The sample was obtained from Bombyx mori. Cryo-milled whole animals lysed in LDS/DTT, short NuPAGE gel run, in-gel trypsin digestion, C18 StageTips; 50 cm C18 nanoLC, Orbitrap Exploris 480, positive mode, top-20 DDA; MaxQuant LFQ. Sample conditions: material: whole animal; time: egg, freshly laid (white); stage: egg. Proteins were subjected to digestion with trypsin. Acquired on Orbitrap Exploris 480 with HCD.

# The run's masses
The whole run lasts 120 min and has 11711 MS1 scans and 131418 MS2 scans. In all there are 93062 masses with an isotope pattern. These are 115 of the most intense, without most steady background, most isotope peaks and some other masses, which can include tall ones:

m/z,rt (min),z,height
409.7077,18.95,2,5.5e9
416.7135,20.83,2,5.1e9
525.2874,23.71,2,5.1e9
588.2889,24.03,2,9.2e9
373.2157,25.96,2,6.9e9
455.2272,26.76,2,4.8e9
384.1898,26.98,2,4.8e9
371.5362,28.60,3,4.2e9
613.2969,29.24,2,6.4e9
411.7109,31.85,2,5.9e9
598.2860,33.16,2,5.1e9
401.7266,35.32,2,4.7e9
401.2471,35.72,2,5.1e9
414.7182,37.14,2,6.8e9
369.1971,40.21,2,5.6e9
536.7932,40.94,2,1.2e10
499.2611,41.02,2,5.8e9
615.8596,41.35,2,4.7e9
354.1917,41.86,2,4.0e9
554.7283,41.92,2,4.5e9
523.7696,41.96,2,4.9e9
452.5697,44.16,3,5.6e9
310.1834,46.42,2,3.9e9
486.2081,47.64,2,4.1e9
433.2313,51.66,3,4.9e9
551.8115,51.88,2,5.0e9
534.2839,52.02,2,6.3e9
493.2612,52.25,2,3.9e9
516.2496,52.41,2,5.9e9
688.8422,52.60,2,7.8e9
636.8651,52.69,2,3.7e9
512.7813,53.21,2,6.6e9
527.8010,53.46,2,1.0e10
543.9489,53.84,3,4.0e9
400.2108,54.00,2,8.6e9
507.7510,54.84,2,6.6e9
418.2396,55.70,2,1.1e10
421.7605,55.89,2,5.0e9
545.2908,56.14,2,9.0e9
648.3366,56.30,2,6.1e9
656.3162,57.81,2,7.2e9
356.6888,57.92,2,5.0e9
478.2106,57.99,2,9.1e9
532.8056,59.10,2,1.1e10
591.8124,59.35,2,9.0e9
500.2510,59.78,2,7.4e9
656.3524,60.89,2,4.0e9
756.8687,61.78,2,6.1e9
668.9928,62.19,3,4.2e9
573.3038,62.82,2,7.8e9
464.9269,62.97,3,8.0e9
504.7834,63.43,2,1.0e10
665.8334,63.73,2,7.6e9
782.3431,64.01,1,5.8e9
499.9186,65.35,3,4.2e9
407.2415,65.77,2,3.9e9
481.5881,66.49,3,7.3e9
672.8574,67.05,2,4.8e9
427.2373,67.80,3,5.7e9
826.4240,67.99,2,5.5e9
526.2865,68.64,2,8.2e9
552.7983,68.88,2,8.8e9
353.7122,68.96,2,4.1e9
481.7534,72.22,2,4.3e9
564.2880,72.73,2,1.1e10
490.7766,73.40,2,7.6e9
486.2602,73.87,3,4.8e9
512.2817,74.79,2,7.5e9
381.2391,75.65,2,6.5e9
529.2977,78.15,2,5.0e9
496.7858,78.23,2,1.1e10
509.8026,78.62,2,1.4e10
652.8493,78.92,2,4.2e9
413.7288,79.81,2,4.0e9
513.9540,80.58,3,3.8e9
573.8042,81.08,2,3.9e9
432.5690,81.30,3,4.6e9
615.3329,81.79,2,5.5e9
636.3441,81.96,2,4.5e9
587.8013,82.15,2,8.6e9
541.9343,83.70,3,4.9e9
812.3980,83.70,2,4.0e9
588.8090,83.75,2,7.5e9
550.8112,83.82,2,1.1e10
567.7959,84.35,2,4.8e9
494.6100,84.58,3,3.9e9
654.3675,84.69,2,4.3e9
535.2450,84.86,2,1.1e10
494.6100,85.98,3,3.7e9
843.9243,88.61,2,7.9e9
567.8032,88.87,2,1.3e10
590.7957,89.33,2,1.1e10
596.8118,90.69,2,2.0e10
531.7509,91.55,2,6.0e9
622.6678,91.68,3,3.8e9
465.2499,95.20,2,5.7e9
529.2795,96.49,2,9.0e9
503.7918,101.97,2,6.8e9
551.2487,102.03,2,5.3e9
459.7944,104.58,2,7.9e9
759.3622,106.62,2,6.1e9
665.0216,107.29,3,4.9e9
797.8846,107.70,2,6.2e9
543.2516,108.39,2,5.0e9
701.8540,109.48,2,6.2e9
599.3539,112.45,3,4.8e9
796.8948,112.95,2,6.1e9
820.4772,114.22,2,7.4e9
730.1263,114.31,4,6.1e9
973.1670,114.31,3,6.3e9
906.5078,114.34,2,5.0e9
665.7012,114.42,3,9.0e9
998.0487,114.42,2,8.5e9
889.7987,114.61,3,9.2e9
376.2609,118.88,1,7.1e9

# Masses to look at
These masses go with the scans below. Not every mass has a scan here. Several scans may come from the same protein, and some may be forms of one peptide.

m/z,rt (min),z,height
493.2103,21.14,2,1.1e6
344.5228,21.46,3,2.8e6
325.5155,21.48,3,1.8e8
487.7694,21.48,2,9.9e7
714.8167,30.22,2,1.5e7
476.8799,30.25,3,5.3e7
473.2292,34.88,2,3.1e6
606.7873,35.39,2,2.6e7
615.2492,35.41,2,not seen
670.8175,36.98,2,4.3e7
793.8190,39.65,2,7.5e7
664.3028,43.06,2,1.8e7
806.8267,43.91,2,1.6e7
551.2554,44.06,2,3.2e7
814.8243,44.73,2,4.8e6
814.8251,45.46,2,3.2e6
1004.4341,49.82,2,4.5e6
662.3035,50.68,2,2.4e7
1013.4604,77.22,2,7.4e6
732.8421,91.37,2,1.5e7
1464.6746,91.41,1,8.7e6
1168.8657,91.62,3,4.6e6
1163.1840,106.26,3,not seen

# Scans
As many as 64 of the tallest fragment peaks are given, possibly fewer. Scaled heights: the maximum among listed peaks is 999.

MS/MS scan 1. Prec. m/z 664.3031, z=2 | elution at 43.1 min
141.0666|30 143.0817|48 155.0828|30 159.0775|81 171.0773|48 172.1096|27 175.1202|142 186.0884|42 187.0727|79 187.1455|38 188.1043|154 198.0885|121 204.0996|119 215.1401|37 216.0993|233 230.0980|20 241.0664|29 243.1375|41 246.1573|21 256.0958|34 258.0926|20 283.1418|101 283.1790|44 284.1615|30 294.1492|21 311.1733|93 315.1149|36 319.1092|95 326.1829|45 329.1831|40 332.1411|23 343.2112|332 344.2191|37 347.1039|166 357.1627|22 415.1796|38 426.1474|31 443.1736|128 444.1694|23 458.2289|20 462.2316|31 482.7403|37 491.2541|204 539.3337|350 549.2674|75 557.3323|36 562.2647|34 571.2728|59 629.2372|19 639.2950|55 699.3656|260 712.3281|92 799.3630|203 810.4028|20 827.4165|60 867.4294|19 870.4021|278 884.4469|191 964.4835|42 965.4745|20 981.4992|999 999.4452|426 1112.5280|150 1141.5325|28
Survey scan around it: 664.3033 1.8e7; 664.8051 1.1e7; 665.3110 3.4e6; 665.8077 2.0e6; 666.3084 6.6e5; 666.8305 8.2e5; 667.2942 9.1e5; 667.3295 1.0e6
Top hit: N(+0.98)AC(+57.02)PGQC(+57.02)PVPAR
Probability correct: 0.99
Protein: EGF-like domain-containing protein (A0A8R2QS72)
Fragment assignments:
  155.0828 internal PG
  159.0775 a2
  175.1202 y1
  186.0884 internal GQ
  187.0727 b2
  230.0980 internal C(+57.02)P-CO
  246.1573 y2
  258.0926 internal C(+57.02)P
  283.1418 internal PGQ
  315.1149 internal C(+57.02)PG
  319.1092 a3
  326.1829 y3-NH3
  343.2112 y3
  347.1039 b3
  357.1627 internal C(+57.02)PV
  426.1474 b4-H2O
  443.1736 internal C(+57.02)PGQ
  482.7403 y9-NH3(2+)
  491.2541 y9(2+)
  539.3337 y5
  571.2728 y10(2+)
  629.2372 b6
  639.2950 internal PGQC(+57.02)PV
  699.3656 y6
  810.4028 y7-NH3
  884.4469 y8
  981.4992 y9
  1141.5325 y10

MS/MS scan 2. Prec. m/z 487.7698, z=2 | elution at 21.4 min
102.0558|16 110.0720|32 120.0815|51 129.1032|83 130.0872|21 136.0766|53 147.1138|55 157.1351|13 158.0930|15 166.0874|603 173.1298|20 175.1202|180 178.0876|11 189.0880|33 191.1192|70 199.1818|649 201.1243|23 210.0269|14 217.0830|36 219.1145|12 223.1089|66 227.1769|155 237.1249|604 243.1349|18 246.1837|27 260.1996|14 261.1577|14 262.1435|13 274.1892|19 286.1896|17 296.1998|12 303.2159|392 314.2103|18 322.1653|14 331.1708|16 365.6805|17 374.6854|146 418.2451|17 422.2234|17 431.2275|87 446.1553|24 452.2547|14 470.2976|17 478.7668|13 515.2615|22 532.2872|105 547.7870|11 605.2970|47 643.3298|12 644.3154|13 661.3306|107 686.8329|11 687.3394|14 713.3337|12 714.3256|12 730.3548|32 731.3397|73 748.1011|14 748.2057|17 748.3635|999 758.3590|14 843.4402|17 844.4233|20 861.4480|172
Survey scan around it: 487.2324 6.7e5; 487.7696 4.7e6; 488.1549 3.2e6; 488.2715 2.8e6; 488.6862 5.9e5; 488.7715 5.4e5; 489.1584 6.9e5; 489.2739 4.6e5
Top hit: LLSENDKR
Probability correct: 0.99
Protein: EGF-like domain-containing protein (A0A8R2QS72)
Fragment assignments:
  102.0558 immonium E
  158.0930 y1-NH3
  173.1298 internal LS-CO
  175.1202 y1
  189.0880 internal SE-CO
  199.1818 a2
  201.1243 internal LS
  217.0830 internal SE
  227.1769 b2
  286.1896 y2-NH3
  296.1998 b3-H2O
  303.2159 y2
  314.2103 b3
  322.1653 y5-H2O(2+)
  331.1708 y5(2+)
  365.6805 y6-H2O(2+)
  374.6854 y6(2+)
  418.2451 y3
  422.2234 y7-H2O(2+)
  431.2275 y7(2+)
  446.1553 internal SEND
  478.7668 p-H2O(2+)
  515.2615 y4-NH3
  532.2872 y4
  661.3306 y5
  730.3548 y6-H2O
  731.3397 y6-NH3
  748.3635 y6
  843.4402 y7-H2O
  844.4233 y7-NH3
  861.4480 y7

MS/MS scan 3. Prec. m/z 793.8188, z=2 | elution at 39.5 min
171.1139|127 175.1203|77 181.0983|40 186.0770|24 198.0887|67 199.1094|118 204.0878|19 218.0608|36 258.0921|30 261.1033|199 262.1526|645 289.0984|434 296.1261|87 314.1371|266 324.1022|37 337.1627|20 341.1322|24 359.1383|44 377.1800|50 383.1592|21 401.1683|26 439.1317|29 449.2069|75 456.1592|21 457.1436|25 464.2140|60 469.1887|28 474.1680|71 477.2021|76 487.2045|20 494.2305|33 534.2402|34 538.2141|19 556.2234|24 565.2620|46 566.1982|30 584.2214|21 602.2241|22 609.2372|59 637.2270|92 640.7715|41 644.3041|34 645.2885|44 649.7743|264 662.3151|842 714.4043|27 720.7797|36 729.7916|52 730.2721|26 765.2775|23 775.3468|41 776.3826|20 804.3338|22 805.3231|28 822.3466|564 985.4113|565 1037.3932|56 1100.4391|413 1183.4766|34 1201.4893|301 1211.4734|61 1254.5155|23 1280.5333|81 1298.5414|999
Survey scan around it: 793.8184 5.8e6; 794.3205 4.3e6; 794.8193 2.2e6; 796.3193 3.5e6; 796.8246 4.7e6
Top hit: AGC(+57.02)PTDYC(+57.02)PTSDSR
Probability correct: 0.99
Protein: EGF-like domain-containing protein (A0A8R2QS72)
Fragment assignments:
  171.1139 internal PT-CO
  175.1203 y1
  181.0983 internal PT-H2O
  199.1094 internal PT
  218.0608 internal GC(+57.02)
  258.0921 internal C(+57.02)P
  261.1033 a3
  262.1526 y2
  289.0984 b3
  296.1261 internal PTD-H2O
  314.1371 internal PTD
  324.1022 internal YC(+57.02)
  341.1322 internal C(+57.02)PT-H2O
  359.1383 internal C(+57.02)PT
  377.1800 y3
  401.1683 internal PTSD
  439.1317 internal DYC(+57.02)
  464.2140 y4
  469.1887 b5-H2O
  474.1680 internal C(+57.02)PTD
  477.2021 internal PTDY
  487.2045 b5
  565.2620 y5
  584.2214 b6-H2O
  602.2241 b6
  640.7715 y11-H2O(2+)
  644.3041 y6-H2O
  645.2885 y6-NH3
  649.7743 y11(2+)
  662.3151 y6
  720.7797 y12-H2O(2+)
  729.7916 y12(2+)
  804.3338 y7-H2O
  805.3231 y7-NH3
  822.3466 y7
  985.4113 y8
  1100.4391 y9
  1183.4766 y10-H2O
  1201.4893 y10
  1280.5333 y11-H2O
  1298.5414 y11

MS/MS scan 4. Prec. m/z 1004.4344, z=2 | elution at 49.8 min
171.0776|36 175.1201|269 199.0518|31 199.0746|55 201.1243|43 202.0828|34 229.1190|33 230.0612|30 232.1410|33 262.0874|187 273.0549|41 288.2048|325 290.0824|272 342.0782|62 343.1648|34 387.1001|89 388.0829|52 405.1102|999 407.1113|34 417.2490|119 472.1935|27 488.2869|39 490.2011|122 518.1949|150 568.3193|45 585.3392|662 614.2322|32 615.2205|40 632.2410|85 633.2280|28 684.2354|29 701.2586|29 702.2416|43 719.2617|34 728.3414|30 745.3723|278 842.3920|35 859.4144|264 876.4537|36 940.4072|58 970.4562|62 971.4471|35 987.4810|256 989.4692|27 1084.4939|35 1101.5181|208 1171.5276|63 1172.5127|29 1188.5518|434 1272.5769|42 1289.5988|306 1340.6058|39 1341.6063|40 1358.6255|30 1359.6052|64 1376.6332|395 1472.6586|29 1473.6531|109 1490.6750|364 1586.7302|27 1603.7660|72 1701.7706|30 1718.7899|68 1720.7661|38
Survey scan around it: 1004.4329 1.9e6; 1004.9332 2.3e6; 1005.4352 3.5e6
Top hit: C(+57.02)EDLNSTSNQNC(+57.02)PAELR
Probability correct: 0.99
Protein: EGF-like domain-containing protein (A0A8R2QS72)
Fragment assignments:
  175.1201 y1
  201.1243 internal DL-CO
  202.0828 internal NS
  229.1190 internal DL
  262.0874 a2
  288.2048 y2
  290.0824 b2
  343.1648 internal DLN
  387.1001 b3-H2O
  405.1102 b3
  417.2490 y3
  488.2869 y4
  490.2011 a4
  518.1949 b4
  585.3392 y5
  614.2322 b5-H2O
  632.2410 b5
  701.2586 b6-H2O
  702.2416 b6-NH3
  728.3414 y6-NH3
  745.3723 y6
  842.3920 y7-NH3
  859.4144 y7
  970.4562 y8-NH3
  987.4810 y8
  1084.4939 y9-NH3
  1101.5181 y9
  1171.5276 y10-NH3
  1188.5518 y10
  1272.5769 y11-NH3
  1289.5988 y11
  1358.6255 y12-H2O
  1359.6052 y12-NH3
  1376.6332 y12
  1472.6586 y13-H2O
  1473.6531 y13-NH3
  1490.6750 y13
  1586.7302 y14-NH3
  1603.7660 y14
  1701.7706 y15-NH3
  1718.7899 y15

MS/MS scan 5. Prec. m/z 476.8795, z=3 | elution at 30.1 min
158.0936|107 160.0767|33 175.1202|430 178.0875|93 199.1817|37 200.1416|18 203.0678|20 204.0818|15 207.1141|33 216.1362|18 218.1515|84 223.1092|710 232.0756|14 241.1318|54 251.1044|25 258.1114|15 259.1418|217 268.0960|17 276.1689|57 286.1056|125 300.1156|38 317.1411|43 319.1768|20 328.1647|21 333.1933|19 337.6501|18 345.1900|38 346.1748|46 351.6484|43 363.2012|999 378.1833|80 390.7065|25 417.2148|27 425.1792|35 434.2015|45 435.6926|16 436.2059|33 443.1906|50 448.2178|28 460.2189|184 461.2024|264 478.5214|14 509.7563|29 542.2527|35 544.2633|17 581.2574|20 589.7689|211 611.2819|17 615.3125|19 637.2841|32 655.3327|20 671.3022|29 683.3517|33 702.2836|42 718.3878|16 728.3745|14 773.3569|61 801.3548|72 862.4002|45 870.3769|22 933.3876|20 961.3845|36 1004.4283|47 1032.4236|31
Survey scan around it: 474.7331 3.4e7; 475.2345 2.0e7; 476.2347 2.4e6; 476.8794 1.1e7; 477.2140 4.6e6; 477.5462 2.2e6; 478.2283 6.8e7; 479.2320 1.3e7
Top hit: SYC(+57.02)RPQC(+57.02)VC(+57.02)AK
Probability correct: 0.99
Protein: EGF-like domain-containing protein (A0A8R2QS72)
Fragment assignments:
  200.1416 y2-H2O
  218.1515 y2
  223.1092 a2
  251.1044 b2
  378.1833 y3
  509.7563 y8(2+)
  542.2527 internal C(+57.02)RPQ
  581.2574 y9-NH3(2+)
  589.7689 y9(2+)
  637.2841 y5
  671.3022 y10(2+)
  862.4002 y7

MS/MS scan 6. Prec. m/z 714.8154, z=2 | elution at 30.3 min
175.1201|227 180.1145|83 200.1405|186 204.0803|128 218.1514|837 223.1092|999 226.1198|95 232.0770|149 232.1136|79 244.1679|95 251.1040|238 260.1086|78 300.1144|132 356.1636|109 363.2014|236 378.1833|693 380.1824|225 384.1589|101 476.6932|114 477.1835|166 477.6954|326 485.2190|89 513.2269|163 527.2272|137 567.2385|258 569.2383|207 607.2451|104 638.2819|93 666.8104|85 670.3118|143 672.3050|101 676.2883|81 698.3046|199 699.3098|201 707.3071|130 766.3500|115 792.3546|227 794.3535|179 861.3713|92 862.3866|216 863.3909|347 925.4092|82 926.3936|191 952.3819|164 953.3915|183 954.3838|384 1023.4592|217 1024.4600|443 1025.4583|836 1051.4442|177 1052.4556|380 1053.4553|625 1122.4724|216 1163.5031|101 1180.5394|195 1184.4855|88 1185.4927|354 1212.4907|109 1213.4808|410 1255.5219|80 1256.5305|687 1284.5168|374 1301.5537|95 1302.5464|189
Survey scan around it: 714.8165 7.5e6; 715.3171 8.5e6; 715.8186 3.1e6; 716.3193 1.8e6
Same neutral mass as scan 5, at another charge and at about the same time. Shared peaks include scan 5's b2, y2 and y3.
Top hit: SYC(+57.02)RPQC(+57.02)VC(+57.02)AK
Probability correct: 0.99
Protein: EGF-like domain-containing protein (A0A8R2QS72)
Fragment assignments:
  200.1405 y2-H2O
  218.1514 y2
  223.1092 a2
  251.1040 b2
  378.1833 y3
  476.6932 b7(2+)
  485.2190 internal PQC(+57.02)V
  567.2385 b4
  792.3546 b6
  952.3819 b7
  953.3915 b7 13C
  1023.4592 a8
  1051.4442 b8

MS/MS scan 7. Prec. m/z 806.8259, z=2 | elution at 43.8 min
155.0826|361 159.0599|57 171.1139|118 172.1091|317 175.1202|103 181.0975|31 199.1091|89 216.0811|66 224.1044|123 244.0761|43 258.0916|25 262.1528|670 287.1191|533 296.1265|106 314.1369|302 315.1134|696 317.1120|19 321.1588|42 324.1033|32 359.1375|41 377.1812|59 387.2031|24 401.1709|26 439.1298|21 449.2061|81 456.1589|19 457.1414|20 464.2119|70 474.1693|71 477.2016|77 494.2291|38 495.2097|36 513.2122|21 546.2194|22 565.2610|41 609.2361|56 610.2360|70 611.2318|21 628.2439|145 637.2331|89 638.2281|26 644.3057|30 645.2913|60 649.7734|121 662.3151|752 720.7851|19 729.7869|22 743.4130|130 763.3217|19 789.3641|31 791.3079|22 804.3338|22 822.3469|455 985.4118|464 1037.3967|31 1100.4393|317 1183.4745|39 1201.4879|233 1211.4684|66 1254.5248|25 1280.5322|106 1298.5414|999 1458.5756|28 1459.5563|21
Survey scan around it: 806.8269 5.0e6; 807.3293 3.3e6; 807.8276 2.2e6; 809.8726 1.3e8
Relative to scan 3, this peptide measures about 26.01 Da heavier. Shared peaks include that scan's y6, y7, y8, y9, y10, y11, y11(2+) and y12(2+). Moved by the same mass: that scan's b3 to 315.1134, b5 to 513.2122, b6 to 628.2439.
Top hit: (+26.02)-AGC(+57.02)PTDYC(+57.02)PTSDSR
Probability correct: 0.90
Protein: EGF-like domain-containing protein (A0A8R2QS72)
Fragment assignments:
  155.0826 b2
  171.1139 internal PT-CO
  175.1202 y1
  181.0975 internal PT-H2O
  199.1091 internal PT
  258.0916 internal C(+57.02)P
  262.1528 y2
  287.1191 a3
  296.1265 internal PTD-H2O
  314.1369 internal PTD
  315.1134 b3
  324.1033 internal YC(+57.02)
  377.1812 y3
  401.1709 internal PTSD
  439.1298 internal DYC(+57.02)
  464.2119 y4
  474.1693 internal C(+57.02)PTD
  477.2016 internal PTDY
  495.2097 b5-H2O
  513.2122 b5
  565.2610 y5
  610.2360 b6-H2O
  628.2439 b6
  637.2331 internal PTDYC(+57.02)
  644.3057 y6-H2O
  645.2913 y6-NH3
  649.7734 y11(2+)
  662.3151 y6
  720.7851 y12-H2O(2+)
  729.7869 y12(2+)
  791.3079 b7
  804.3338 y7-H2O
  822.3469 y7
  985.4118 y8
  1100.4393 y9
  1183.4745 y10-H2O
  1201.4879 y10
  1280.5322 y11-H2O
  1298.5414 y11
  1458.5756 y12

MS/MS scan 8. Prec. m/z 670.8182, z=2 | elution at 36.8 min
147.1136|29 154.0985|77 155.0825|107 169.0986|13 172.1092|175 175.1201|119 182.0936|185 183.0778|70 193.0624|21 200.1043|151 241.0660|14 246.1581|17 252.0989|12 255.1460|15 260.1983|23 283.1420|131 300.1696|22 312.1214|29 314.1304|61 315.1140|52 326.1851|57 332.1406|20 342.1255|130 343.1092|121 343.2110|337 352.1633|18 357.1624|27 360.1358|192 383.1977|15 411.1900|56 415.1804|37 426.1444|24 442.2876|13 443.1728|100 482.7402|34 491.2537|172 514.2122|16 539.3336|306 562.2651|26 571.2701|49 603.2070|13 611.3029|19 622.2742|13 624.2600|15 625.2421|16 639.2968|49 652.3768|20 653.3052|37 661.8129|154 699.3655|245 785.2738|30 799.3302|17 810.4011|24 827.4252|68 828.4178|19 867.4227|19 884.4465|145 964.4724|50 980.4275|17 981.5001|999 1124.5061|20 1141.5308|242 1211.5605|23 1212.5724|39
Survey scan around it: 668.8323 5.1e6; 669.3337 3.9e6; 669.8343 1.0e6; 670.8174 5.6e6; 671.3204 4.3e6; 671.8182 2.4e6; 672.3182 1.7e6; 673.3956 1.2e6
Top hit: QAC(+57.02)PGQC(+57.02)PVPAR
Probability correct: 0.99
Protein: EGF-like domain-containing protein (A0A8R2QS72)
Fragment assignments:
  155.0825 internal PG
  169.0986 internal PA
  172.1092 a2
  175.1201 y1
  182.0936 b2-H2O
  183.0778 b2-NH3
  200.1043 b2
  246.1581 y2
  283.1420 internal PGQ
  315.1140 internal C(+57.02)PG
  326.1851 y3-NH3
  332.1406 a3
  342.1255 b3-H2O
  343.1092 b3-NH3
  343.2110 y3
  357.1624 internal C(+57.02)PV
  360.1358 b3
  443.1728 internal C(+57.02)PGQ
  482.7402 y9-NH3(2+)
  491.2537 y9(2+)
  514.2122 b5
  539.3336 y5
  571.2701 y10(2+)
  624.2600 b6-H2O
  625.2421 b6-NH3
  639.2968 internal PGQC(+57.02)PV
  661.8129 p-H2O(2+)
  699.3655 y6
  785.2738 b7-NH3
  810.4011 y7-NH3
  827.4252 y7
  867.4227 y8-NH3
  884.4465 y8
  964.4724 y9-NH3
  981.5001 y9
  1124.5061 y10-NH3
  1141.5308 y10
  1212.5724 y11

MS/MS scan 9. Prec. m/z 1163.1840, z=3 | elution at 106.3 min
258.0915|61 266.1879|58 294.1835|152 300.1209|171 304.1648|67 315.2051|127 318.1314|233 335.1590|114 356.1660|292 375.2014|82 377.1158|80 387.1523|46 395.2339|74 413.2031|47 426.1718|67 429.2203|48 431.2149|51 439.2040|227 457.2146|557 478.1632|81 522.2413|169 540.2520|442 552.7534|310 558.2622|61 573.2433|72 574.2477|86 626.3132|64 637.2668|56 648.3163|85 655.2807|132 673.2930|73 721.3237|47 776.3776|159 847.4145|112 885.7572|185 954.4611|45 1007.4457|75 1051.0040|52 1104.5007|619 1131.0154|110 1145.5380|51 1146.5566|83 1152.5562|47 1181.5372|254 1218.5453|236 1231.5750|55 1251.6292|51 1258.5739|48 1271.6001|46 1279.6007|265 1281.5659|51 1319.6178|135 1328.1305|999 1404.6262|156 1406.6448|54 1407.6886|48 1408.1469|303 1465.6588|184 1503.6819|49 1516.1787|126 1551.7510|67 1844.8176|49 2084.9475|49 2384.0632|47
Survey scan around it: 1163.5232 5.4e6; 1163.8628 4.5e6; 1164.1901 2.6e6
Top hit: C(+39.99)VLTTDC(+57.02)PPVTC(+57.02)TRPNEVWNPC(+57.02)AQC(+57.02)LAER
Probability correct: 0.70
Protein: EGF-like domain-containing protein (A0A8R2QS72), if the peptide is right
Fragment assignments:
  258.0915 internal C(+57.02)P
  294.1835 internal PPV
  300.1209 internal TTD-H2O
  304.1648 y2
  318.1314 internal TTD
  356.1660 b3
  375.2014 y3
  377.1158 internal TDC(+57.02)
  395.2339 internal PPVT
  429.2203 a4
  431.2149 internal LTTD
  439.2040 b4-H2O
  457.2146 b4
  478.1632 internal TTDC(+57.02)
  540.2520 b5-H2O
  552.7534 y9(2+)
  558.2622 b5
  648.3163 y5
  655.2807 b6-H2O
  673.2930 b6
  776.3776 y6
  847.4145 y7
  1007.4457 y8
  1051.0040 y17(2+)
  1104.5007 y9
  1131.0154 y18(2+)
  1181.5372 y19(2+)
  1218.5453 y10
  1279.6007 y21(2+)
  1319.6178 y22-NH3(2+)
  1328.1305 y22(2+)
  1404.6262 y11
  1408.1469 y23(2+)
  1465.6588 y24(2+)
  1503.6819 y12
  1516.1787 y25(2+)
  2384.0632 b20

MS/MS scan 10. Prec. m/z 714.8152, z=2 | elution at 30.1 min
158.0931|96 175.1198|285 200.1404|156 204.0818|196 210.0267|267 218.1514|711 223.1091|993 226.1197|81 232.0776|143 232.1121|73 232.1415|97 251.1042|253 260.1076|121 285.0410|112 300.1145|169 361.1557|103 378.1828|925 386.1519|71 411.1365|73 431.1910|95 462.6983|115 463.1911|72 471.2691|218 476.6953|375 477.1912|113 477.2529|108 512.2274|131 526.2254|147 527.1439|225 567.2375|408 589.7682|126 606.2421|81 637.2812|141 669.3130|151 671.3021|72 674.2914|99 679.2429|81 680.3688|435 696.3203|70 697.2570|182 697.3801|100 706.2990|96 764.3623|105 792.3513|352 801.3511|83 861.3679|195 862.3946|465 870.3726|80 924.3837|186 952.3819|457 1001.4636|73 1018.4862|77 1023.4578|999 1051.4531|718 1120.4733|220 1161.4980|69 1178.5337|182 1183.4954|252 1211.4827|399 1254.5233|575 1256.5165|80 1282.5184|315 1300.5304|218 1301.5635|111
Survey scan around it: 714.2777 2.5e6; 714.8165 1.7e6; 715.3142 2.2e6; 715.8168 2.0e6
The same precursor as scan 6 and at about the same time. Recurring here: scan 6's b2, b4, b6, b7, b7(2+), b8, y2 and y3.
Top hit: SYC(+57.02)RPQC(+57.02)VC(+57.02)AK
Probability correct: 0.99
Protein: EGF-like domain-containing protein (A0A8R2QS72)
Fragment assignments:
  200.1404 y2-H2O
  204.0818 internal C(+57.02)A-CO
  218.1514 y2
  223.1091 a2
  226.1197 internal PQ
  232.0776 internal C(+57.02)A
  232.1121 internal C(+57.02)V-CO
  251.1042 b2
  260.1076 internal C(+57.02)V
  361.1557 y3-NH3
  378.1828 y3
  386.1519 internal PQC(+57.02)
  411.1365 b3
  476.6953 b7(2+)
  477.2529 y4
  526.2254 b8(2+)
  567.2375 b4
  589.7682 y9(2+)
  606.2421 b9(2+)
  637.2812 y5
  671.3021 y10(2+)
  706.2990 p-NH3(2+)
  792.3513 b6
  862.3946 y7
  924.3837 a7
  952.3819 b7
  1001.4636 y8-NH3
  1023.4578 a8
  1051.4531 b8
  1161.4980 y9-NH3
  1178.5337 y9
  1183.4954 a9
  1211.4827 b9
  1254.5233 a10
  1282.5184 b10

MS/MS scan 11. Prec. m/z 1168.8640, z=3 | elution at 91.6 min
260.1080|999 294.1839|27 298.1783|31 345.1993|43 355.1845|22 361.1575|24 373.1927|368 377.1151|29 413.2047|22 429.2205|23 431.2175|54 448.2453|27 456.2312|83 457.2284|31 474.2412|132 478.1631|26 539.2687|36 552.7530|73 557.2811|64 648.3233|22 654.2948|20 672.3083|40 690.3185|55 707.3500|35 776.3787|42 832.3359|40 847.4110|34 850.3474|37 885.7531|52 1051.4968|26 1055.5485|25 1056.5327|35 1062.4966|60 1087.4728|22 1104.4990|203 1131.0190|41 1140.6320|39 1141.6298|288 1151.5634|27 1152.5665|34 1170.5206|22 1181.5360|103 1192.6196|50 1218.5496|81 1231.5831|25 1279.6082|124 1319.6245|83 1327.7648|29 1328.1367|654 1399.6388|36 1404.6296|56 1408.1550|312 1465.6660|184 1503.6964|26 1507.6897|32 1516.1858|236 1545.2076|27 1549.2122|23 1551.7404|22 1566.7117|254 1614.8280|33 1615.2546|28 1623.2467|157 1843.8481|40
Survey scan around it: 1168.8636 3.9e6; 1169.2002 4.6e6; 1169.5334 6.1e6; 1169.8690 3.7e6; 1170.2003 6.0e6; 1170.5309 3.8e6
Top hit: C(+57.02)VLTTDC(+57.02)PPVTC(+57.02)TRPNEVWNPC(+57.02)AQC(+57.02)LAER
Probability correct: 0.99
Protein: EGF-like domain-containing protein (A0A8R2QS72)
Fragment assignments:
  260.1080 b2
  294.1839 internal PPV
  298.1783 internal PVT
  345.1993 a3
  355.1845 b3-H2O
  361.1575 internal VTC(+57.02)
  373.1927 b3
  377.1151 internal TDC(+57.02)
  431.2175 internal LTTD
  456.2312 b4-H2O
  474.2412 b4
  478.1631 internal TTDC(+57.02)
  552.7530 y9(2+)
  557.2811 b5-H2O
  648.3233 y5
  672.3083 b6-H2O
  690.3185 b6
  776.3787 y6
  832.3359 b7-H2O
  847.4110 y7
  850.3474 b7
  1087.4728 y9-NH3
  1104.4990 y9
  1131.0190 y18(2+)
  1181.5360 y19(2+)
  1218.5496 y10
  1279.6082 y21(2+)
  1319.6245 y22-NH3(2+)
  1328.1367 y22(2+)
  1399.6388 y23-NH3(2+)
  1404.6296 y11
  1408.1550 y23(2+)
  1465.6660 y24(2+)
  1503.6964 y12
  1507.6897 y25-NH3(2+)
  1516.1858 y25(2+)
  1566.7117 y26(2+)
  1623.2467 y27(2+)
  1843.8481 y15

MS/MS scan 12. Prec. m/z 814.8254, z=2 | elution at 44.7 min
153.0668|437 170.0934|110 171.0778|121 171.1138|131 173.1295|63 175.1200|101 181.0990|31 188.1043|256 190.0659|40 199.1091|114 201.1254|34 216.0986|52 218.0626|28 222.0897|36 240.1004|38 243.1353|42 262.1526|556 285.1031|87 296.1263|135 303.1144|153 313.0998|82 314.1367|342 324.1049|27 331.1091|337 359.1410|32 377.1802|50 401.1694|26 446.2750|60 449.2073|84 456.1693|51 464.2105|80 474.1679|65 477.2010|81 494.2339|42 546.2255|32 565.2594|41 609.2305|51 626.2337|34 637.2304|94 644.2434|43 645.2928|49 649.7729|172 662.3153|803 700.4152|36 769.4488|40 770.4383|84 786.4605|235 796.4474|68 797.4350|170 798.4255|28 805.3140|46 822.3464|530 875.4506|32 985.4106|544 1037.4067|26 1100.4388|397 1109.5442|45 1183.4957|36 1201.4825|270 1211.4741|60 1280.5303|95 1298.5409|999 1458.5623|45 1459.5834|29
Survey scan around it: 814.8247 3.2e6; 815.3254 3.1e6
Compared with scan 3, this peptide measures about 42.01 Da heavier. The peaks in common include that scan's y5, y6, y7, y8, y9, y10, y11 and y11(2+). Moved by the same mass: that scan's b3 to 331.1091, b6 to 644.2434.
Top hit: (+42.01)-AGC(+57.02)PTDYC(+57.02)PTSDSR
Probability correct: 0.80
Protein: EGF-like domain-containing protein (A0A8R2QS72), if the peptide is right
Fragment assignments:
  153.0668 b2-H2O
  171.0778 b2
  171.1138 internal PT-CO
  175.1200 y1
  181.0990 internal PT-H2O
  190.0659 internal GC(+57.02)-CO
  199.1091 internal PT
  218.0626 internal GC(+57.02)
  262.1526 y2
  296.1263 internal PTD-H2O
  303.1144 a3
  313.0998 b3-H2O
  314.1367 internal PTD
  324.1049 internal YC(+57.02)
  331.1091 b3
  359.1410 internal C(+57.02)PT
  377.1802 y3
  401.1694 internal PTSD
  464.2105 y4
  474.1679 internal C(+57.02)PTD
  477.2010 internal PTDY
  565.2594 y5
  626.2337 b6-H2O
  637.2304 internal PTDYC(+57.02)
  644.2434 b6
  645.2928 y6-NH3
  649.7729 y11(2+)
  662.3153 y6
  805.3140 y7-NH3
  822.3464 y7
  985.4106 y8
  1100.4388 y9
  1201.4825 y10
  1280.5303 y11-H2O
  1298.5409 y11
  1458.5623 y12

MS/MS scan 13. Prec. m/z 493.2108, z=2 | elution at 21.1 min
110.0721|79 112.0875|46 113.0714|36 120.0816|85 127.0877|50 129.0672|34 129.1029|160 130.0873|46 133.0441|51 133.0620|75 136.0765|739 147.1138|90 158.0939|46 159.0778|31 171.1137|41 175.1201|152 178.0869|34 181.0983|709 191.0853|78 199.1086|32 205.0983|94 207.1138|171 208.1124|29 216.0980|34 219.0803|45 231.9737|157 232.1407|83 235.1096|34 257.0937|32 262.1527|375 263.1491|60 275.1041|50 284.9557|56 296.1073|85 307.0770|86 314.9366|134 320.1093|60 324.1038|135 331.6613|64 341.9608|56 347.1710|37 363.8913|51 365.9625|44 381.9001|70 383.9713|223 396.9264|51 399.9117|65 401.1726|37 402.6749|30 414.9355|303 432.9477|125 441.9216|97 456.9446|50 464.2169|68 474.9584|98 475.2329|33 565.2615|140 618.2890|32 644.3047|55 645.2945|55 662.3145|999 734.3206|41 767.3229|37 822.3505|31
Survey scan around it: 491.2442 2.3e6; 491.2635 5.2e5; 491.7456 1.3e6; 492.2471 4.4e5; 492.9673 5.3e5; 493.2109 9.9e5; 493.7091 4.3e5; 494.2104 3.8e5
Relative to scan 3, the neutral mass is about 601.22 Da lighter. The peaks in common include that scan's y1, y2, y4, y5, y6 and y7.
Top hit: YC(+57.02)PTSDSR
Probability correct: 0.99
Protein: EGF-like domain-containing protein (A0A8R2QS72)
Fragment assignments:
  112.0875 immonium R-NH3
  133.0441 immonium C(cam)
  136.0765 immonium Y
  158.0939 y1-NH3
  171.1137 internal PT-CO
  175.1201 y1
  181.0983 internal PT-H2O
  199.1086 internal PT
  262.1527 y2
  296.1073 a2
  324.1038 b2
  331.6613 y6(2+)
  401.1726 internal PTSD
  402.6749 y7-H2O(2+)
  464.2169 y4
  565.2615 y5
  644.3047 y6-H2O
  645.2945 y6-NH3
  662.3145 y6
  822.3505 y7

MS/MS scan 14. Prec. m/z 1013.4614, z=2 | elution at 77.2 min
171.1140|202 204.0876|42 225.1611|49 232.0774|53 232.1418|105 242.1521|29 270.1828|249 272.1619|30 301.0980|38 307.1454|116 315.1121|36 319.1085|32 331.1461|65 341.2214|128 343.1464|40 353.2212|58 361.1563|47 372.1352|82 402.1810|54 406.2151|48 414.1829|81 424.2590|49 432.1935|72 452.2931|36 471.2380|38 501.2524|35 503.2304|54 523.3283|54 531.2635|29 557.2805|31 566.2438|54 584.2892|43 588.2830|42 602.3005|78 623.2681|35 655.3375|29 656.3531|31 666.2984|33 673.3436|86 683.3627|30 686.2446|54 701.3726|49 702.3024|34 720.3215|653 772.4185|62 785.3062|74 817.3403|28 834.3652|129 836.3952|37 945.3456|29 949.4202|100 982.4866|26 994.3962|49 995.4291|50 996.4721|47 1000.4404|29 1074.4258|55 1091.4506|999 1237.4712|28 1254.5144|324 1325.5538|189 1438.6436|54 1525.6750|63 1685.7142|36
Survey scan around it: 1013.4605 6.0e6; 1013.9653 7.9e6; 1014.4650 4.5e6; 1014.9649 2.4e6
Top hit: AVVAC(+57.02)SLAYPC(+57.02)NPGC(+57.02)VC(+57.02)K
Probability correct: 0.99
Protein: EGF-like domain-containing protein (A0A8R2QS72)
Fragment assignments:
  171.1140 b2
  232.0774 internal AC(+57.02)
  270.1828 b3
  272.1619 internal SLA
  301.0980 internal AC(+57.02)S-H2O
  307.1454 y2
  315.1121 internal PGC(+57.02)
  319.1085 internal AC(+57.02)S
  331.1461 internal VAC(+57.02)
  341.2214 b4
  343.1464 internal C(+57.02)SL-H2O
  361.1563 internal C(+57.02)SL
  372.1352 internal PC(+57.02)N
  406.2151 y3
  414.1829 internal PGC(+57.02)V
  432.1935 internal AC(+57.02)SL
  501.2524 b5
  566.2438 y4
  588.2830 b6
  623.2681 y5
  683.3627 b7-H2O
  686.2446 internal PC(+57.02)NPGC(+57.02)
  701.3726 b7
  720.3215 y6
  817.3403 y7-NH3
  834.3652 y7
  994.3962 y8
  1074.4258 y9-NH3
  1091.4506 y9
  1254.5144 y10
  1325.5538 y11
  1438.6436 y12
  1525.6750 y13
  1685.7142 y14

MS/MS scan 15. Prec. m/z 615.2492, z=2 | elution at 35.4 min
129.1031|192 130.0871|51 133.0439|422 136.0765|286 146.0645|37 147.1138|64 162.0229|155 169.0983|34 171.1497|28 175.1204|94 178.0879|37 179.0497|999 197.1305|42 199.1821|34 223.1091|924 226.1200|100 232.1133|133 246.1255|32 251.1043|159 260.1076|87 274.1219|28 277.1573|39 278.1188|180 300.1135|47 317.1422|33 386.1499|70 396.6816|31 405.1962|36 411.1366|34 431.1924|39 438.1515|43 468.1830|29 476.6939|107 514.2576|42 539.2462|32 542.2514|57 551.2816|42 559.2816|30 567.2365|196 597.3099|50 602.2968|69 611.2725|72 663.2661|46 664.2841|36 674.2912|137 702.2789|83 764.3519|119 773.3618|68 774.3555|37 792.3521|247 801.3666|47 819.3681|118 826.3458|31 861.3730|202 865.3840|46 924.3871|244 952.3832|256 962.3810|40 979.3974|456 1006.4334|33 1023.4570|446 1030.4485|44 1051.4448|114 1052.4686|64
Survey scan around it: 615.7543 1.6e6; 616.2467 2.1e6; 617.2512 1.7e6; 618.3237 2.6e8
Compared with scan 10, the neutral mass is about 199.13 Da lighter. The peaks in common include scan 10's b2, b3, b4, b6, b7, b7(2+) and b8. Shifted by that mass: that scan's y3 to 179.0497 (y1 here), y4 to 278.1188 (y2 here), y5 to 438.1515 (y3 here), y7 to 663.2661 (y5 here), y9 to 979.3974 (y7 here).
Top hit: SYC(+57.02)RPQC(+57.02)VC(+57.02)
Probability correct: 0.99
Protein: EGF-like domain-containing protein (A0A8R2QS72)
Fragment assignments:
  133.0439 immonium C(cam)
  136.0765 immonium Y
  179.0497 y1
  223.1091 a2
  226.1200 internal PQ
  251.1043 b2
  260.1076 y2-H2O
  278.1188 y2
  317.1422 internal C(+57.02)R
  386.1499 internal PQC(+57.02)
  396.6816 b6(2+)
  411.1366 b3
  438.1515 y3
  468.1830 b7-NH3(2+)
  476.6939 b7(2+)
  539.2462 a4
  542.2514 internal C(+57.02)RPQ
  567.2365 b4
  663.2661 y5
  664.2841 b5
  764.3519 a6
  792.3521 b6
  819.3681 y6
  924.3871 a7
  952.3832 b7
  962.3810 y7-NH3
  979.3974 y7
  1023.4570 a8
  1051.4448 b8

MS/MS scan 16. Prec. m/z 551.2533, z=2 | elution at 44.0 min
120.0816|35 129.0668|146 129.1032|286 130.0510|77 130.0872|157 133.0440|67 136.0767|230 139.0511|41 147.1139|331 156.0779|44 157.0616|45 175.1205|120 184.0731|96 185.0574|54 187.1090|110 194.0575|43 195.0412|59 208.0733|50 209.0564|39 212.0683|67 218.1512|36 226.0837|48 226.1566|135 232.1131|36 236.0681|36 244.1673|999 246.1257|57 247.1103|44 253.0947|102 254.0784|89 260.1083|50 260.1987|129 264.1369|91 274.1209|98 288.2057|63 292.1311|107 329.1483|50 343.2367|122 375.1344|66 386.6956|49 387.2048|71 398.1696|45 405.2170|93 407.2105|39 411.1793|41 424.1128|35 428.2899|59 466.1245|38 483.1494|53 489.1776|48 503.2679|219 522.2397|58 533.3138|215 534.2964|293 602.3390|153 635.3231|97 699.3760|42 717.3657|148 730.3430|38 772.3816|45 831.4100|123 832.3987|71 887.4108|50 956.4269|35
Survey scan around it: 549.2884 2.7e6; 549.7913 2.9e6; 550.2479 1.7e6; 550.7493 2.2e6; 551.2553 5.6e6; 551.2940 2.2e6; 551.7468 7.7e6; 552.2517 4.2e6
Top hit: (+42.01)-NNNDVC(+57.02)VPK
Probability correct: 0.90
Protein: EGF-like domain-containing protein (A0A8R2QS72)
Fragment assignments:
  129.0668 a1
  129.1032 y1-H2O
  130.0872 y1-NH3
  133.0440 immonium C(cam)
  147.1139 y1
  157.0616 b1
  226.1566 y2-H2O
  232.1131 internal VC(+57.02)-CO
  244.1673 y2
  253.0947 b2-H2O
  254.0784 b2-NH3
  260.1083 internal VC(+57.02)
  329.1483 internal NDV
  343.2367 y3
  375.1344 internal DVC(+57.02)
  483.1494 b4-NH3
  489.1776 internal NDVC(+57.02)
  503.2679 y4
  602.3390 y5
  717.3657 y6
  831.4100 y7

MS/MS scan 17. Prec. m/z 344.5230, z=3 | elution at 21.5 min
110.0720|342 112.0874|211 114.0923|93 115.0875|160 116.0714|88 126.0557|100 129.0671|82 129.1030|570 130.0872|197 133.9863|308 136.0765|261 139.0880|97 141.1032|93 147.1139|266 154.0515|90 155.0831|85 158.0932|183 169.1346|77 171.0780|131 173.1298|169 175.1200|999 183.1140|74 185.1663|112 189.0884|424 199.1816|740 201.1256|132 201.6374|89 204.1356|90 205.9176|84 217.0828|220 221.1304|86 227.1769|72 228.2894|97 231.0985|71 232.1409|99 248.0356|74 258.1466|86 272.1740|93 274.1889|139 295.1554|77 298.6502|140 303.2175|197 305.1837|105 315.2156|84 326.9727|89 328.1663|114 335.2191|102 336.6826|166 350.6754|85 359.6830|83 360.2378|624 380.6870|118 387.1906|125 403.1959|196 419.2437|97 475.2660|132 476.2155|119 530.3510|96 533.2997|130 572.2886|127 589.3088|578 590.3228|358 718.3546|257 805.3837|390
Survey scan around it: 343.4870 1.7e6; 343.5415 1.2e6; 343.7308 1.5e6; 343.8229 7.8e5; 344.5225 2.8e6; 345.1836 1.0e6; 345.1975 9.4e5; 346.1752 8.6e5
Against scan 2, the neutral mass is about 57.02 Da heavier. The peaks in common include scan 2's b2 and y1. Moved by the same mass, divided by the ion's charge: scan 2's y2 to 360.2378, y3 to 475.2660, y4 to 589.3088, y5 to 718.3546, y5(2+) to 359.6830.
Top hit: LLSENDK(+57.02)R
Probability correct: 0.70
Protein: EGF-like domain-containing protein (A0A8R2QS72), if the peptide is right
Fragment assignments:
  112.0874 immonium R-NH3
  158.0932 y1-NH3
  175.1200 y1
  199.1816 a2
  227.1769 b2
  295.1554 y4(2+)
  350.6754 y5-H2O(2+)
  359.6830 y5(2+)
  360.2378 y2
  403.1959 y6(2+)
  475.2660 y3
  589.3088 y4
  718.3546 y5
  805.3837 y6

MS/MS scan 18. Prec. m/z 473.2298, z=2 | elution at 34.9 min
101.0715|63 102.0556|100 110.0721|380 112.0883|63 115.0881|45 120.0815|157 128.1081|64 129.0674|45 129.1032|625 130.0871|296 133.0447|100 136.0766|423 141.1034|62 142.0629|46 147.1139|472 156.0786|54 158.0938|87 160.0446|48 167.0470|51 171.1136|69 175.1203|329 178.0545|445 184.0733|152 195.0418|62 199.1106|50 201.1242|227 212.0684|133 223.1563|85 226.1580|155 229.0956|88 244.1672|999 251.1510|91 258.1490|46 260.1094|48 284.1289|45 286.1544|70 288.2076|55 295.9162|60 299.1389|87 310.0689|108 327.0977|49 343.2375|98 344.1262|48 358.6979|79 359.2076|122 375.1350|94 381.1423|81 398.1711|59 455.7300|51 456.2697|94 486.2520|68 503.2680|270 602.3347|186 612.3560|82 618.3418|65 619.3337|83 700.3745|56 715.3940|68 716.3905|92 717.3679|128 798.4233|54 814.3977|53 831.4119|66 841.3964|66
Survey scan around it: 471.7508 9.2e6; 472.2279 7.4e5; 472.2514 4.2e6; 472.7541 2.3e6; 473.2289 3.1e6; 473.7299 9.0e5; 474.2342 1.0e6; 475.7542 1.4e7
Relative to scan 16, this peptide measures about 156.05 Da lighter. Shared peaks include that scan's y1, y2, y3, y4, y5, y6 and y7.
Top hit: NNDVC(+57.02)VPK
Probability correct: 0.99
Protein: EGF-like domain-containing protein (A0A8R2QS72)
Fragment assignments:
  129.1032 y1-H2O
  130.0871 y1-NH3
  133.0447 immonium C(cam)
  147.1139 y1
  212.0684 b2-NH3
  226.1580 y2-H2O
  229.0956 b2
  244.1672 y2
  327.0977 b3-NH3
  343.2375 y3
  344.1262 b3
  375.1350 internal DVC(+57.02)
  486.2520 y4-NH3
  503.2680 y4
  602.3347 y5
  717.3679 y6
  814.3977 y7-NH3
  831.4119 y7

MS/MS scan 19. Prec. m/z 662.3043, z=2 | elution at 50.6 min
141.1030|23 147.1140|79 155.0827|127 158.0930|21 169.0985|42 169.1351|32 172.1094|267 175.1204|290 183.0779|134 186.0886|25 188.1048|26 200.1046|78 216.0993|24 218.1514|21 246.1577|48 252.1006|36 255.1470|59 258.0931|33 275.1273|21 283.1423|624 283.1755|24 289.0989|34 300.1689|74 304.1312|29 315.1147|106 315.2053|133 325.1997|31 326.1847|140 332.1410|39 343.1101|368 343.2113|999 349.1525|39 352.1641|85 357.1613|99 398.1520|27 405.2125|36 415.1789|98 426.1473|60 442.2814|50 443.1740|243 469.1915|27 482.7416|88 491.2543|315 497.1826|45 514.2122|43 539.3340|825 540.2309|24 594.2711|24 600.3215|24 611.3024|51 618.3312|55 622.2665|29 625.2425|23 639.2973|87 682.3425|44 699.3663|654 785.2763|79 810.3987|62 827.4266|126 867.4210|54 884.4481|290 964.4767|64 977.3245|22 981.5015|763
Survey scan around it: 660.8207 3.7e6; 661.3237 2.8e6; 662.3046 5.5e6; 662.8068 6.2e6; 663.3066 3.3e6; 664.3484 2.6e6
Relative to scan 8, this peptide measures about 17.03 Da lighter. The peaks in common include scan 8's y2, y3, y5, y6, y7, y8, y9 and y9(2+). Moved by the same mass: scan 8's b2 to 183.0779, b3 to 343.1101, b5 to 497.1826.
Top hit: (-17.03)-QAC(+57.02)PGQC(+57.02)PVPAR
Probability correct: 0.99
Protein: EGF-like domain-containing protein (A0A8R2QS72)
Fragment assignments:
  141.1030 internal PA-CO
  155.0827 a2
  158.0930 y1-NH3
  169.0985 internal PA
  175.1204 y1
  183.0779 b2
  186.0886 internal GQ
  246.1577 y2
  258.0931 internal C(+57.02)P
  283.1423 internal PGQ
  289.0989 internal QC(+57.02)
  315.1147 a3
  325.1997 y3-H2O
  326.1847 y3-NH3
  343.1101 b3
  343.2113 y3
  357.1613 internal C(+57.02)PV
  442.2814 y4
  443.1740 internal C(+57.02)PGQ
  469.1915 a5
  482.7416 y9-NH3(2+)
  491.2543 y9(2+)
  497.1826 b5
  539.3340 y5
  540.2309 internal PGQC(+57.02)P
  625.2425 b6
  639.2973 internal PGQC(+57.02)PV
  682.3425 y6-NH3
  699.3663 y6
  785.2763 b7
  810.3987 y7-NH3
  827.4266 y7
  867.4210 y8-NH3
  884.4481 y8
  964.4767 y9-NH3
  981.5015 y9

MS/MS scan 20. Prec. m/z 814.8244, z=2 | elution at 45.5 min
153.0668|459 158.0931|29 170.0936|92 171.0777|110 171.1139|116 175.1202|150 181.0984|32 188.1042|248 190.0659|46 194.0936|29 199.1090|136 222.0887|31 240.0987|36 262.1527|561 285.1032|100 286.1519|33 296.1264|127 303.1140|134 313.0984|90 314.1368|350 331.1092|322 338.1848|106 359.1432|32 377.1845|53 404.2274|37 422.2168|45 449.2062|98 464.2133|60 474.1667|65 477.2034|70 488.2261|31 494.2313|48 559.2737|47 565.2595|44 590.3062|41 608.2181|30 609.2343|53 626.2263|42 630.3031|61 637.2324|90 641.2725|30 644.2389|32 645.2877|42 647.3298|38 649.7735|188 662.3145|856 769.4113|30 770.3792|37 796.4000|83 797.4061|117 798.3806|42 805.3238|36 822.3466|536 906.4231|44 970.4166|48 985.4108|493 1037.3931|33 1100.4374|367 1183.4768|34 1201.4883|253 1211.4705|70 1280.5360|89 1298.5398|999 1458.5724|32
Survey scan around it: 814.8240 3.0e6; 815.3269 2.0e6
Against scan 3, this peptide measures about 42.01 Da heavier. Shared peaks include scan 3's y5, y6, y7, y8, y9, y10, y11 and y11(2+). Shifted by that mass: scan 3's b3 to 331.1092, b6 to 644.2389.
Top hit: (+42.01)-AGC(+57.02)PTDYC(+57.02)PTSDSR
Probability correct: 0.80
Protein: EGF-like domain-containing protein (A0A8R2QS72), if the peptide is right
Fragment assignments:
  153.0668 b2-H2O
  158.0931 y1-NH3
  171.0777 b2
  171.1139 internal PT-CO
  175.1202 y1
  181.0984 internal PT-H2O
  199.1090 internal PT
  262.1527 y2
  296.1264 internal PTD-H2O
  303.1140 a3
  313.0984 b3-H2O
  314.1368 internal PTD
  331.1092 b3
  359.1432 internal C(+57.02)PT
  377.1845 y3
  464.2133 y4
  474.1667 internal C(+57.02)PTD
  477.2034 internal PTDY
  565.2595 y5
  626.2263 b6-H2O
  637.2324 internal PTDYC(+57.02)
  644.2389 b6
  645.2877 y6-NH3
  649.7735 y11(2+)
  662.3145 y6
  805.3238 y7-NH3
  822.3466 y7
  985.4108 y8
  1100.4374 y9
  1183.4768 y10-H2O
  1201.4883 y10
  1280.5360 y11-H2O
  1298.5398 y11
  1458.5724 y12

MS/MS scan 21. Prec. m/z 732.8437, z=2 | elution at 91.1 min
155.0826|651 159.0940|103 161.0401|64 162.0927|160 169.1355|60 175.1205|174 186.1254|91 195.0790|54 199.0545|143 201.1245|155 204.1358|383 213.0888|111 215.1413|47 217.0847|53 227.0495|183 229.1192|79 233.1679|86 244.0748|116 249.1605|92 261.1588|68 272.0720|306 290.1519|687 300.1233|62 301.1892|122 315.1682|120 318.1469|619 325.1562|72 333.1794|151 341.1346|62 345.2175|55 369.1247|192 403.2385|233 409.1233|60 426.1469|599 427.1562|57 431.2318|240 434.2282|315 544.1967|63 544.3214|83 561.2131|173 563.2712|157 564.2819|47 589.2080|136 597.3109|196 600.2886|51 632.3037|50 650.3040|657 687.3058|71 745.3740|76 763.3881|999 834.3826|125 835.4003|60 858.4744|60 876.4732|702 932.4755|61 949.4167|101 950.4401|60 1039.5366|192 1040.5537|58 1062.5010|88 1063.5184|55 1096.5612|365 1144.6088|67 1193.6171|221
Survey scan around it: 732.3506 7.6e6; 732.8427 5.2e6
Top hit: C(+57.02)Q(-17.03)PGYILSETEGK
Probability correct: 0.90
Protein: EGF-like domain-containing protein (A0A8R2QS72)
Fragment assignments:
  155.0826 internal PG
  186.1254 y2-H2O
  201.1245 internal LS
  204.1358 y2
  217.0847 internal SE
  244.0748 a2
  272.0720 b2
  315.1682 y3-H2O
  318.1469 internal PGY
  333.1794 y3
  369.1247 b3
  409.1233 b4-NH3
  426.1469 b4
  431.2318 internal PGYI
  434.2282 y4
  561.2131 a5
  563.2712 y5
  589.2080 b5
  597.3109 y11(2+)
  650.3040 y6
  745.3740 y7-H2O
  763.3881 y7
  876.4732 y8
  1039.5366 y9
  1096.5612 y10
  1193.6171 y11

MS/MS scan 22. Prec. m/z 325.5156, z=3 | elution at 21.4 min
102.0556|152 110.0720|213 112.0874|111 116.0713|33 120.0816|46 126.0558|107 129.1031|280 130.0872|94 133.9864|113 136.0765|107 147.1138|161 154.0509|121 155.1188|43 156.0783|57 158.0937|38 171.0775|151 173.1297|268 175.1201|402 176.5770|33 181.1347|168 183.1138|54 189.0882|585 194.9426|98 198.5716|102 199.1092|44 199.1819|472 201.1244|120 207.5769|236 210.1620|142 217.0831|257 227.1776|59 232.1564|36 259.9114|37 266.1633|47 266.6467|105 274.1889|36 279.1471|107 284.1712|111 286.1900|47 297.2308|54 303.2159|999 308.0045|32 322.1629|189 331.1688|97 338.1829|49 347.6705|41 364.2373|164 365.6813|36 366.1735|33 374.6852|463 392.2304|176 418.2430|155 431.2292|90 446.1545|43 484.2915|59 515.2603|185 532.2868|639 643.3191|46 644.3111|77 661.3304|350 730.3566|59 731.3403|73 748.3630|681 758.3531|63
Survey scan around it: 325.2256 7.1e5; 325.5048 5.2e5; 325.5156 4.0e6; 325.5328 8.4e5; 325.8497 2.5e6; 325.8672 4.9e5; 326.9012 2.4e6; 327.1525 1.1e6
Same neutral mass as scan 2, in a different charge state and at about the same time. Shared peaks include scan 2's y2, y3, y4, y5, y5(2+), y6, y6(2+) and y7(2+).
Top hit: LLSENDKR
Probability correct: 0.99
Protein: EGF-like domain-containing protein (A0A8R2QS72)
Fragment assignments:
  102.0556 immonium E
  112.0874 immonium R-NH3
  158.0937 y1-NH3
  173.1297 internal LS-CO
  175.1201 y1
  183.1138 internal LS-H2O
  189.0882 internal SE-CO
  199.1819 a2
  201.1244 internal LS
  217.0831 internal SE
  227.1776 b2
  266.6467 y4(2+)
  286.1900 y2-NH3
  303.2159 y2
  322.1629 y5-H2O(2+)
  331.1688 y5(2+)
  365.6813 y6-H2O(2+)
  366.1735 y6-NH3(2+)
  374.6852 y6(2+)
  418.2430 y3
  431.2292 y7(2+)
  446.1545 internal SEND
  515.2603 y4-NH3
  532.2868 y4
  643.3191 y5-H2O
  661.3304 y5
  730.3566 y6-H2O
  731.3403 y6-NH3
  748.3630 y6

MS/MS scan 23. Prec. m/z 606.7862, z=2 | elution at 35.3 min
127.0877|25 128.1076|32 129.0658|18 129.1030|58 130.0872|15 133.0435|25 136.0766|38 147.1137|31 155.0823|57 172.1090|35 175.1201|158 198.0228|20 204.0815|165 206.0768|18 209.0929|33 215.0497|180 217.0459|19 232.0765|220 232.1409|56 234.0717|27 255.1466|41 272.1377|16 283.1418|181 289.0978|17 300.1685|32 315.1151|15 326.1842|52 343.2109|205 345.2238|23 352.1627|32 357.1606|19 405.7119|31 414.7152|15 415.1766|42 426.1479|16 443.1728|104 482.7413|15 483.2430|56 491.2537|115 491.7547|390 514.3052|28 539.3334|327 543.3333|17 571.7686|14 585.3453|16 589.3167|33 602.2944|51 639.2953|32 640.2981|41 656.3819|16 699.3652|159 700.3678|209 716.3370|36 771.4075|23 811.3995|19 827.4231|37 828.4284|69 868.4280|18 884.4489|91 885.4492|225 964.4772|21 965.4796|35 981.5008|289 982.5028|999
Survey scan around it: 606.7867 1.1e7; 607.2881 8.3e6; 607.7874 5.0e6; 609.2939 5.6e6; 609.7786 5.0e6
Relative to scan 8, this peptide measures about 128.06 Da lighter. Recurring here: that scan's y1, y3, y5, y6, y7, y8, y9 and y9(2+). Moved by the same mass: that scan's b3 to 232.0765 (b2 here).
Top hit: AC(+57.02)PGQC(+57.02)PVPAR
Probability correct: 0.99
Protein: EGF-like domain-containing protein (A0A8R2QS72)
Fragment assignments:
  133.0435 immonium C(cam)
  175.1201 y1
  204.0815 a2
  232.0765 b2
  283.1418 internal PGQ
  315.1151 internal C(+57.02)PG
  326.1842 y3-NH3
  343.2109 y3
  357.1606 internal C(+57.02)PV
  443.1728 internal C(+57.02)PGQ
  482.7413 y9-NH3(2+)
  491.2537 y9(2+)
  539.3334 y5
  639.2953 internal PGQC(+57.02)PV
  699.3652 y6
  827.4231 y7
  884.4489 y8
  964.4772 y9-NH3
  981.5008 y9

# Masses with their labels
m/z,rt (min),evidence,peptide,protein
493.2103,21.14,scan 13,YC(+57.02)PTSDSR,EGF-like domain-containing protein (A0A8R2QS72)
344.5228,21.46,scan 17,LLSENDK(+57.02)R (uncertain),"EGF-like domain-containing protein (A0A8R2QS72), if the peptide is right"
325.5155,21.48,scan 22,LLSENDKR,EGF-like domain-containing protein (A0A8R2QS72)
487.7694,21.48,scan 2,LLSENDKR,EGF-like domain-containing protein (A0A8R2QS72)
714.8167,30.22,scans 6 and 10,SYC(+57.02)RPQC(+57.02)VC(+57.02)AK,EGF-like domain-containing protein (A0A8R2QS72)
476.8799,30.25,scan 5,SYC(+57.02)RPQC(+57.02)VC(+57.02)AK,EGF-like domain-containing protein (A0A8R2QS72)
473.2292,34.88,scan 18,NNDVC(+57.02)VPK,EGF-like domain-containing protein (A0A8R2QS72)
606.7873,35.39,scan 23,AC(+57.02)PGQC(+57.02)PVPAR,EGF-like domain-containing protein (A0A8R2QS72)
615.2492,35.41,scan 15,SYC(+57.02)RPQC(+57.02)VC(+57.02),EGF-like domain-containing protein (A0A8R2QS72)
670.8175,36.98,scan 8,QAC(+57.02)PGQC(+57.02)PVPAR,EGF-like domain-containing protein (A0A8R2QS72)
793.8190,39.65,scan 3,AGC(+57.02)PTDYC(+57.02)PTSDSR,EGF-like domain-containing protein (A0A8R2QS72)
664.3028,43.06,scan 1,N(+0.98)AC(+57.02)PGQC(+57.02)PVPAR,EGF-like domain-containing protein (A0A8R2QS72)
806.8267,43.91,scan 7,(+26.02)-AGC(+57.02)PTDYC(+57.02)PTSDSR,EGF-like domain-containing protein (A0A8R2QS72)
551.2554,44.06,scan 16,(+42.01)-NNNDVC(+57.02)VPK,EGF-like domain-containing protein (A0A8R2QS72)
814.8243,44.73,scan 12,(+42.01)-AGC(+57.02)PTDYC(+57.02)PTSDSR (uncertain),"EGF-like domain-containing protein (A0A8R2QS72), if the peptide is right"
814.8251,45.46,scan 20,(+42.01)-AGC(+57.02)PTDYC(+57.02)PTSDSR (uncertain),"EGF-like domain-containing protein (A0A8R2QS72), if the peptide is right"
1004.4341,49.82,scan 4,C(+57.02)EDLNSTSNQNC(+57.02)PAELR,EGF-like domain-containing protein (A0A8R2QS72)
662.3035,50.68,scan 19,(-17.03)-QAC(+57.02)PGQC(+57.02)PVPAR,EGF-like domain-containing protein (A0A8R2QS72)
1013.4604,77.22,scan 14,AVVAC(+57.02)SLAYPC(+57.02)NPGC(+57.02)VC(+57.02)K,EGF-like domain-containing protein (A0A8R2QS72)
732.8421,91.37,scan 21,C(+57.02)Q(-17.03)PGYILSETEGK,EGF-like domain-containing protein (A0A8R2QS72)
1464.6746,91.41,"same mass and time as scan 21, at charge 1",C(+57.02)Q(-17.03)PGYILSETEGK,EGF-like domain-containing protein (A0A8R2QS72)
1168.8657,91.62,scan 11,C(+57.02)VLTTDC(+57.02)PPVTC(+57.02)TRPNEVWNPC(+57.02)AQC(+57.02)LAER,EGF-like domain-containing protein (A0A8R2QS72)
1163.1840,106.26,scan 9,C(+39.99)VLTTDC(+57.02)PPVTC(+57.02)TRPNEVWNPC(+57.02)AQC(+57.02)LAER (uncertain),"EGF-like domain-containing protein (A0A8R2QS72), if the peptide is right"

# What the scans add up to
- Scans 1, 2, 3, 4, 5, 6, 7, 8, 10, 11, 13, 14, 15, 16, 18, 19, 21, 22 and 23: 14 peptides of EGF-like domain-containing protein (A0A8R2QS72). These scans cover residues 141-161, 189-201, 223-254, 259-323 and 337-348 of its 2411 residues. Scans 9, 12, 17 and 20 may belong here too.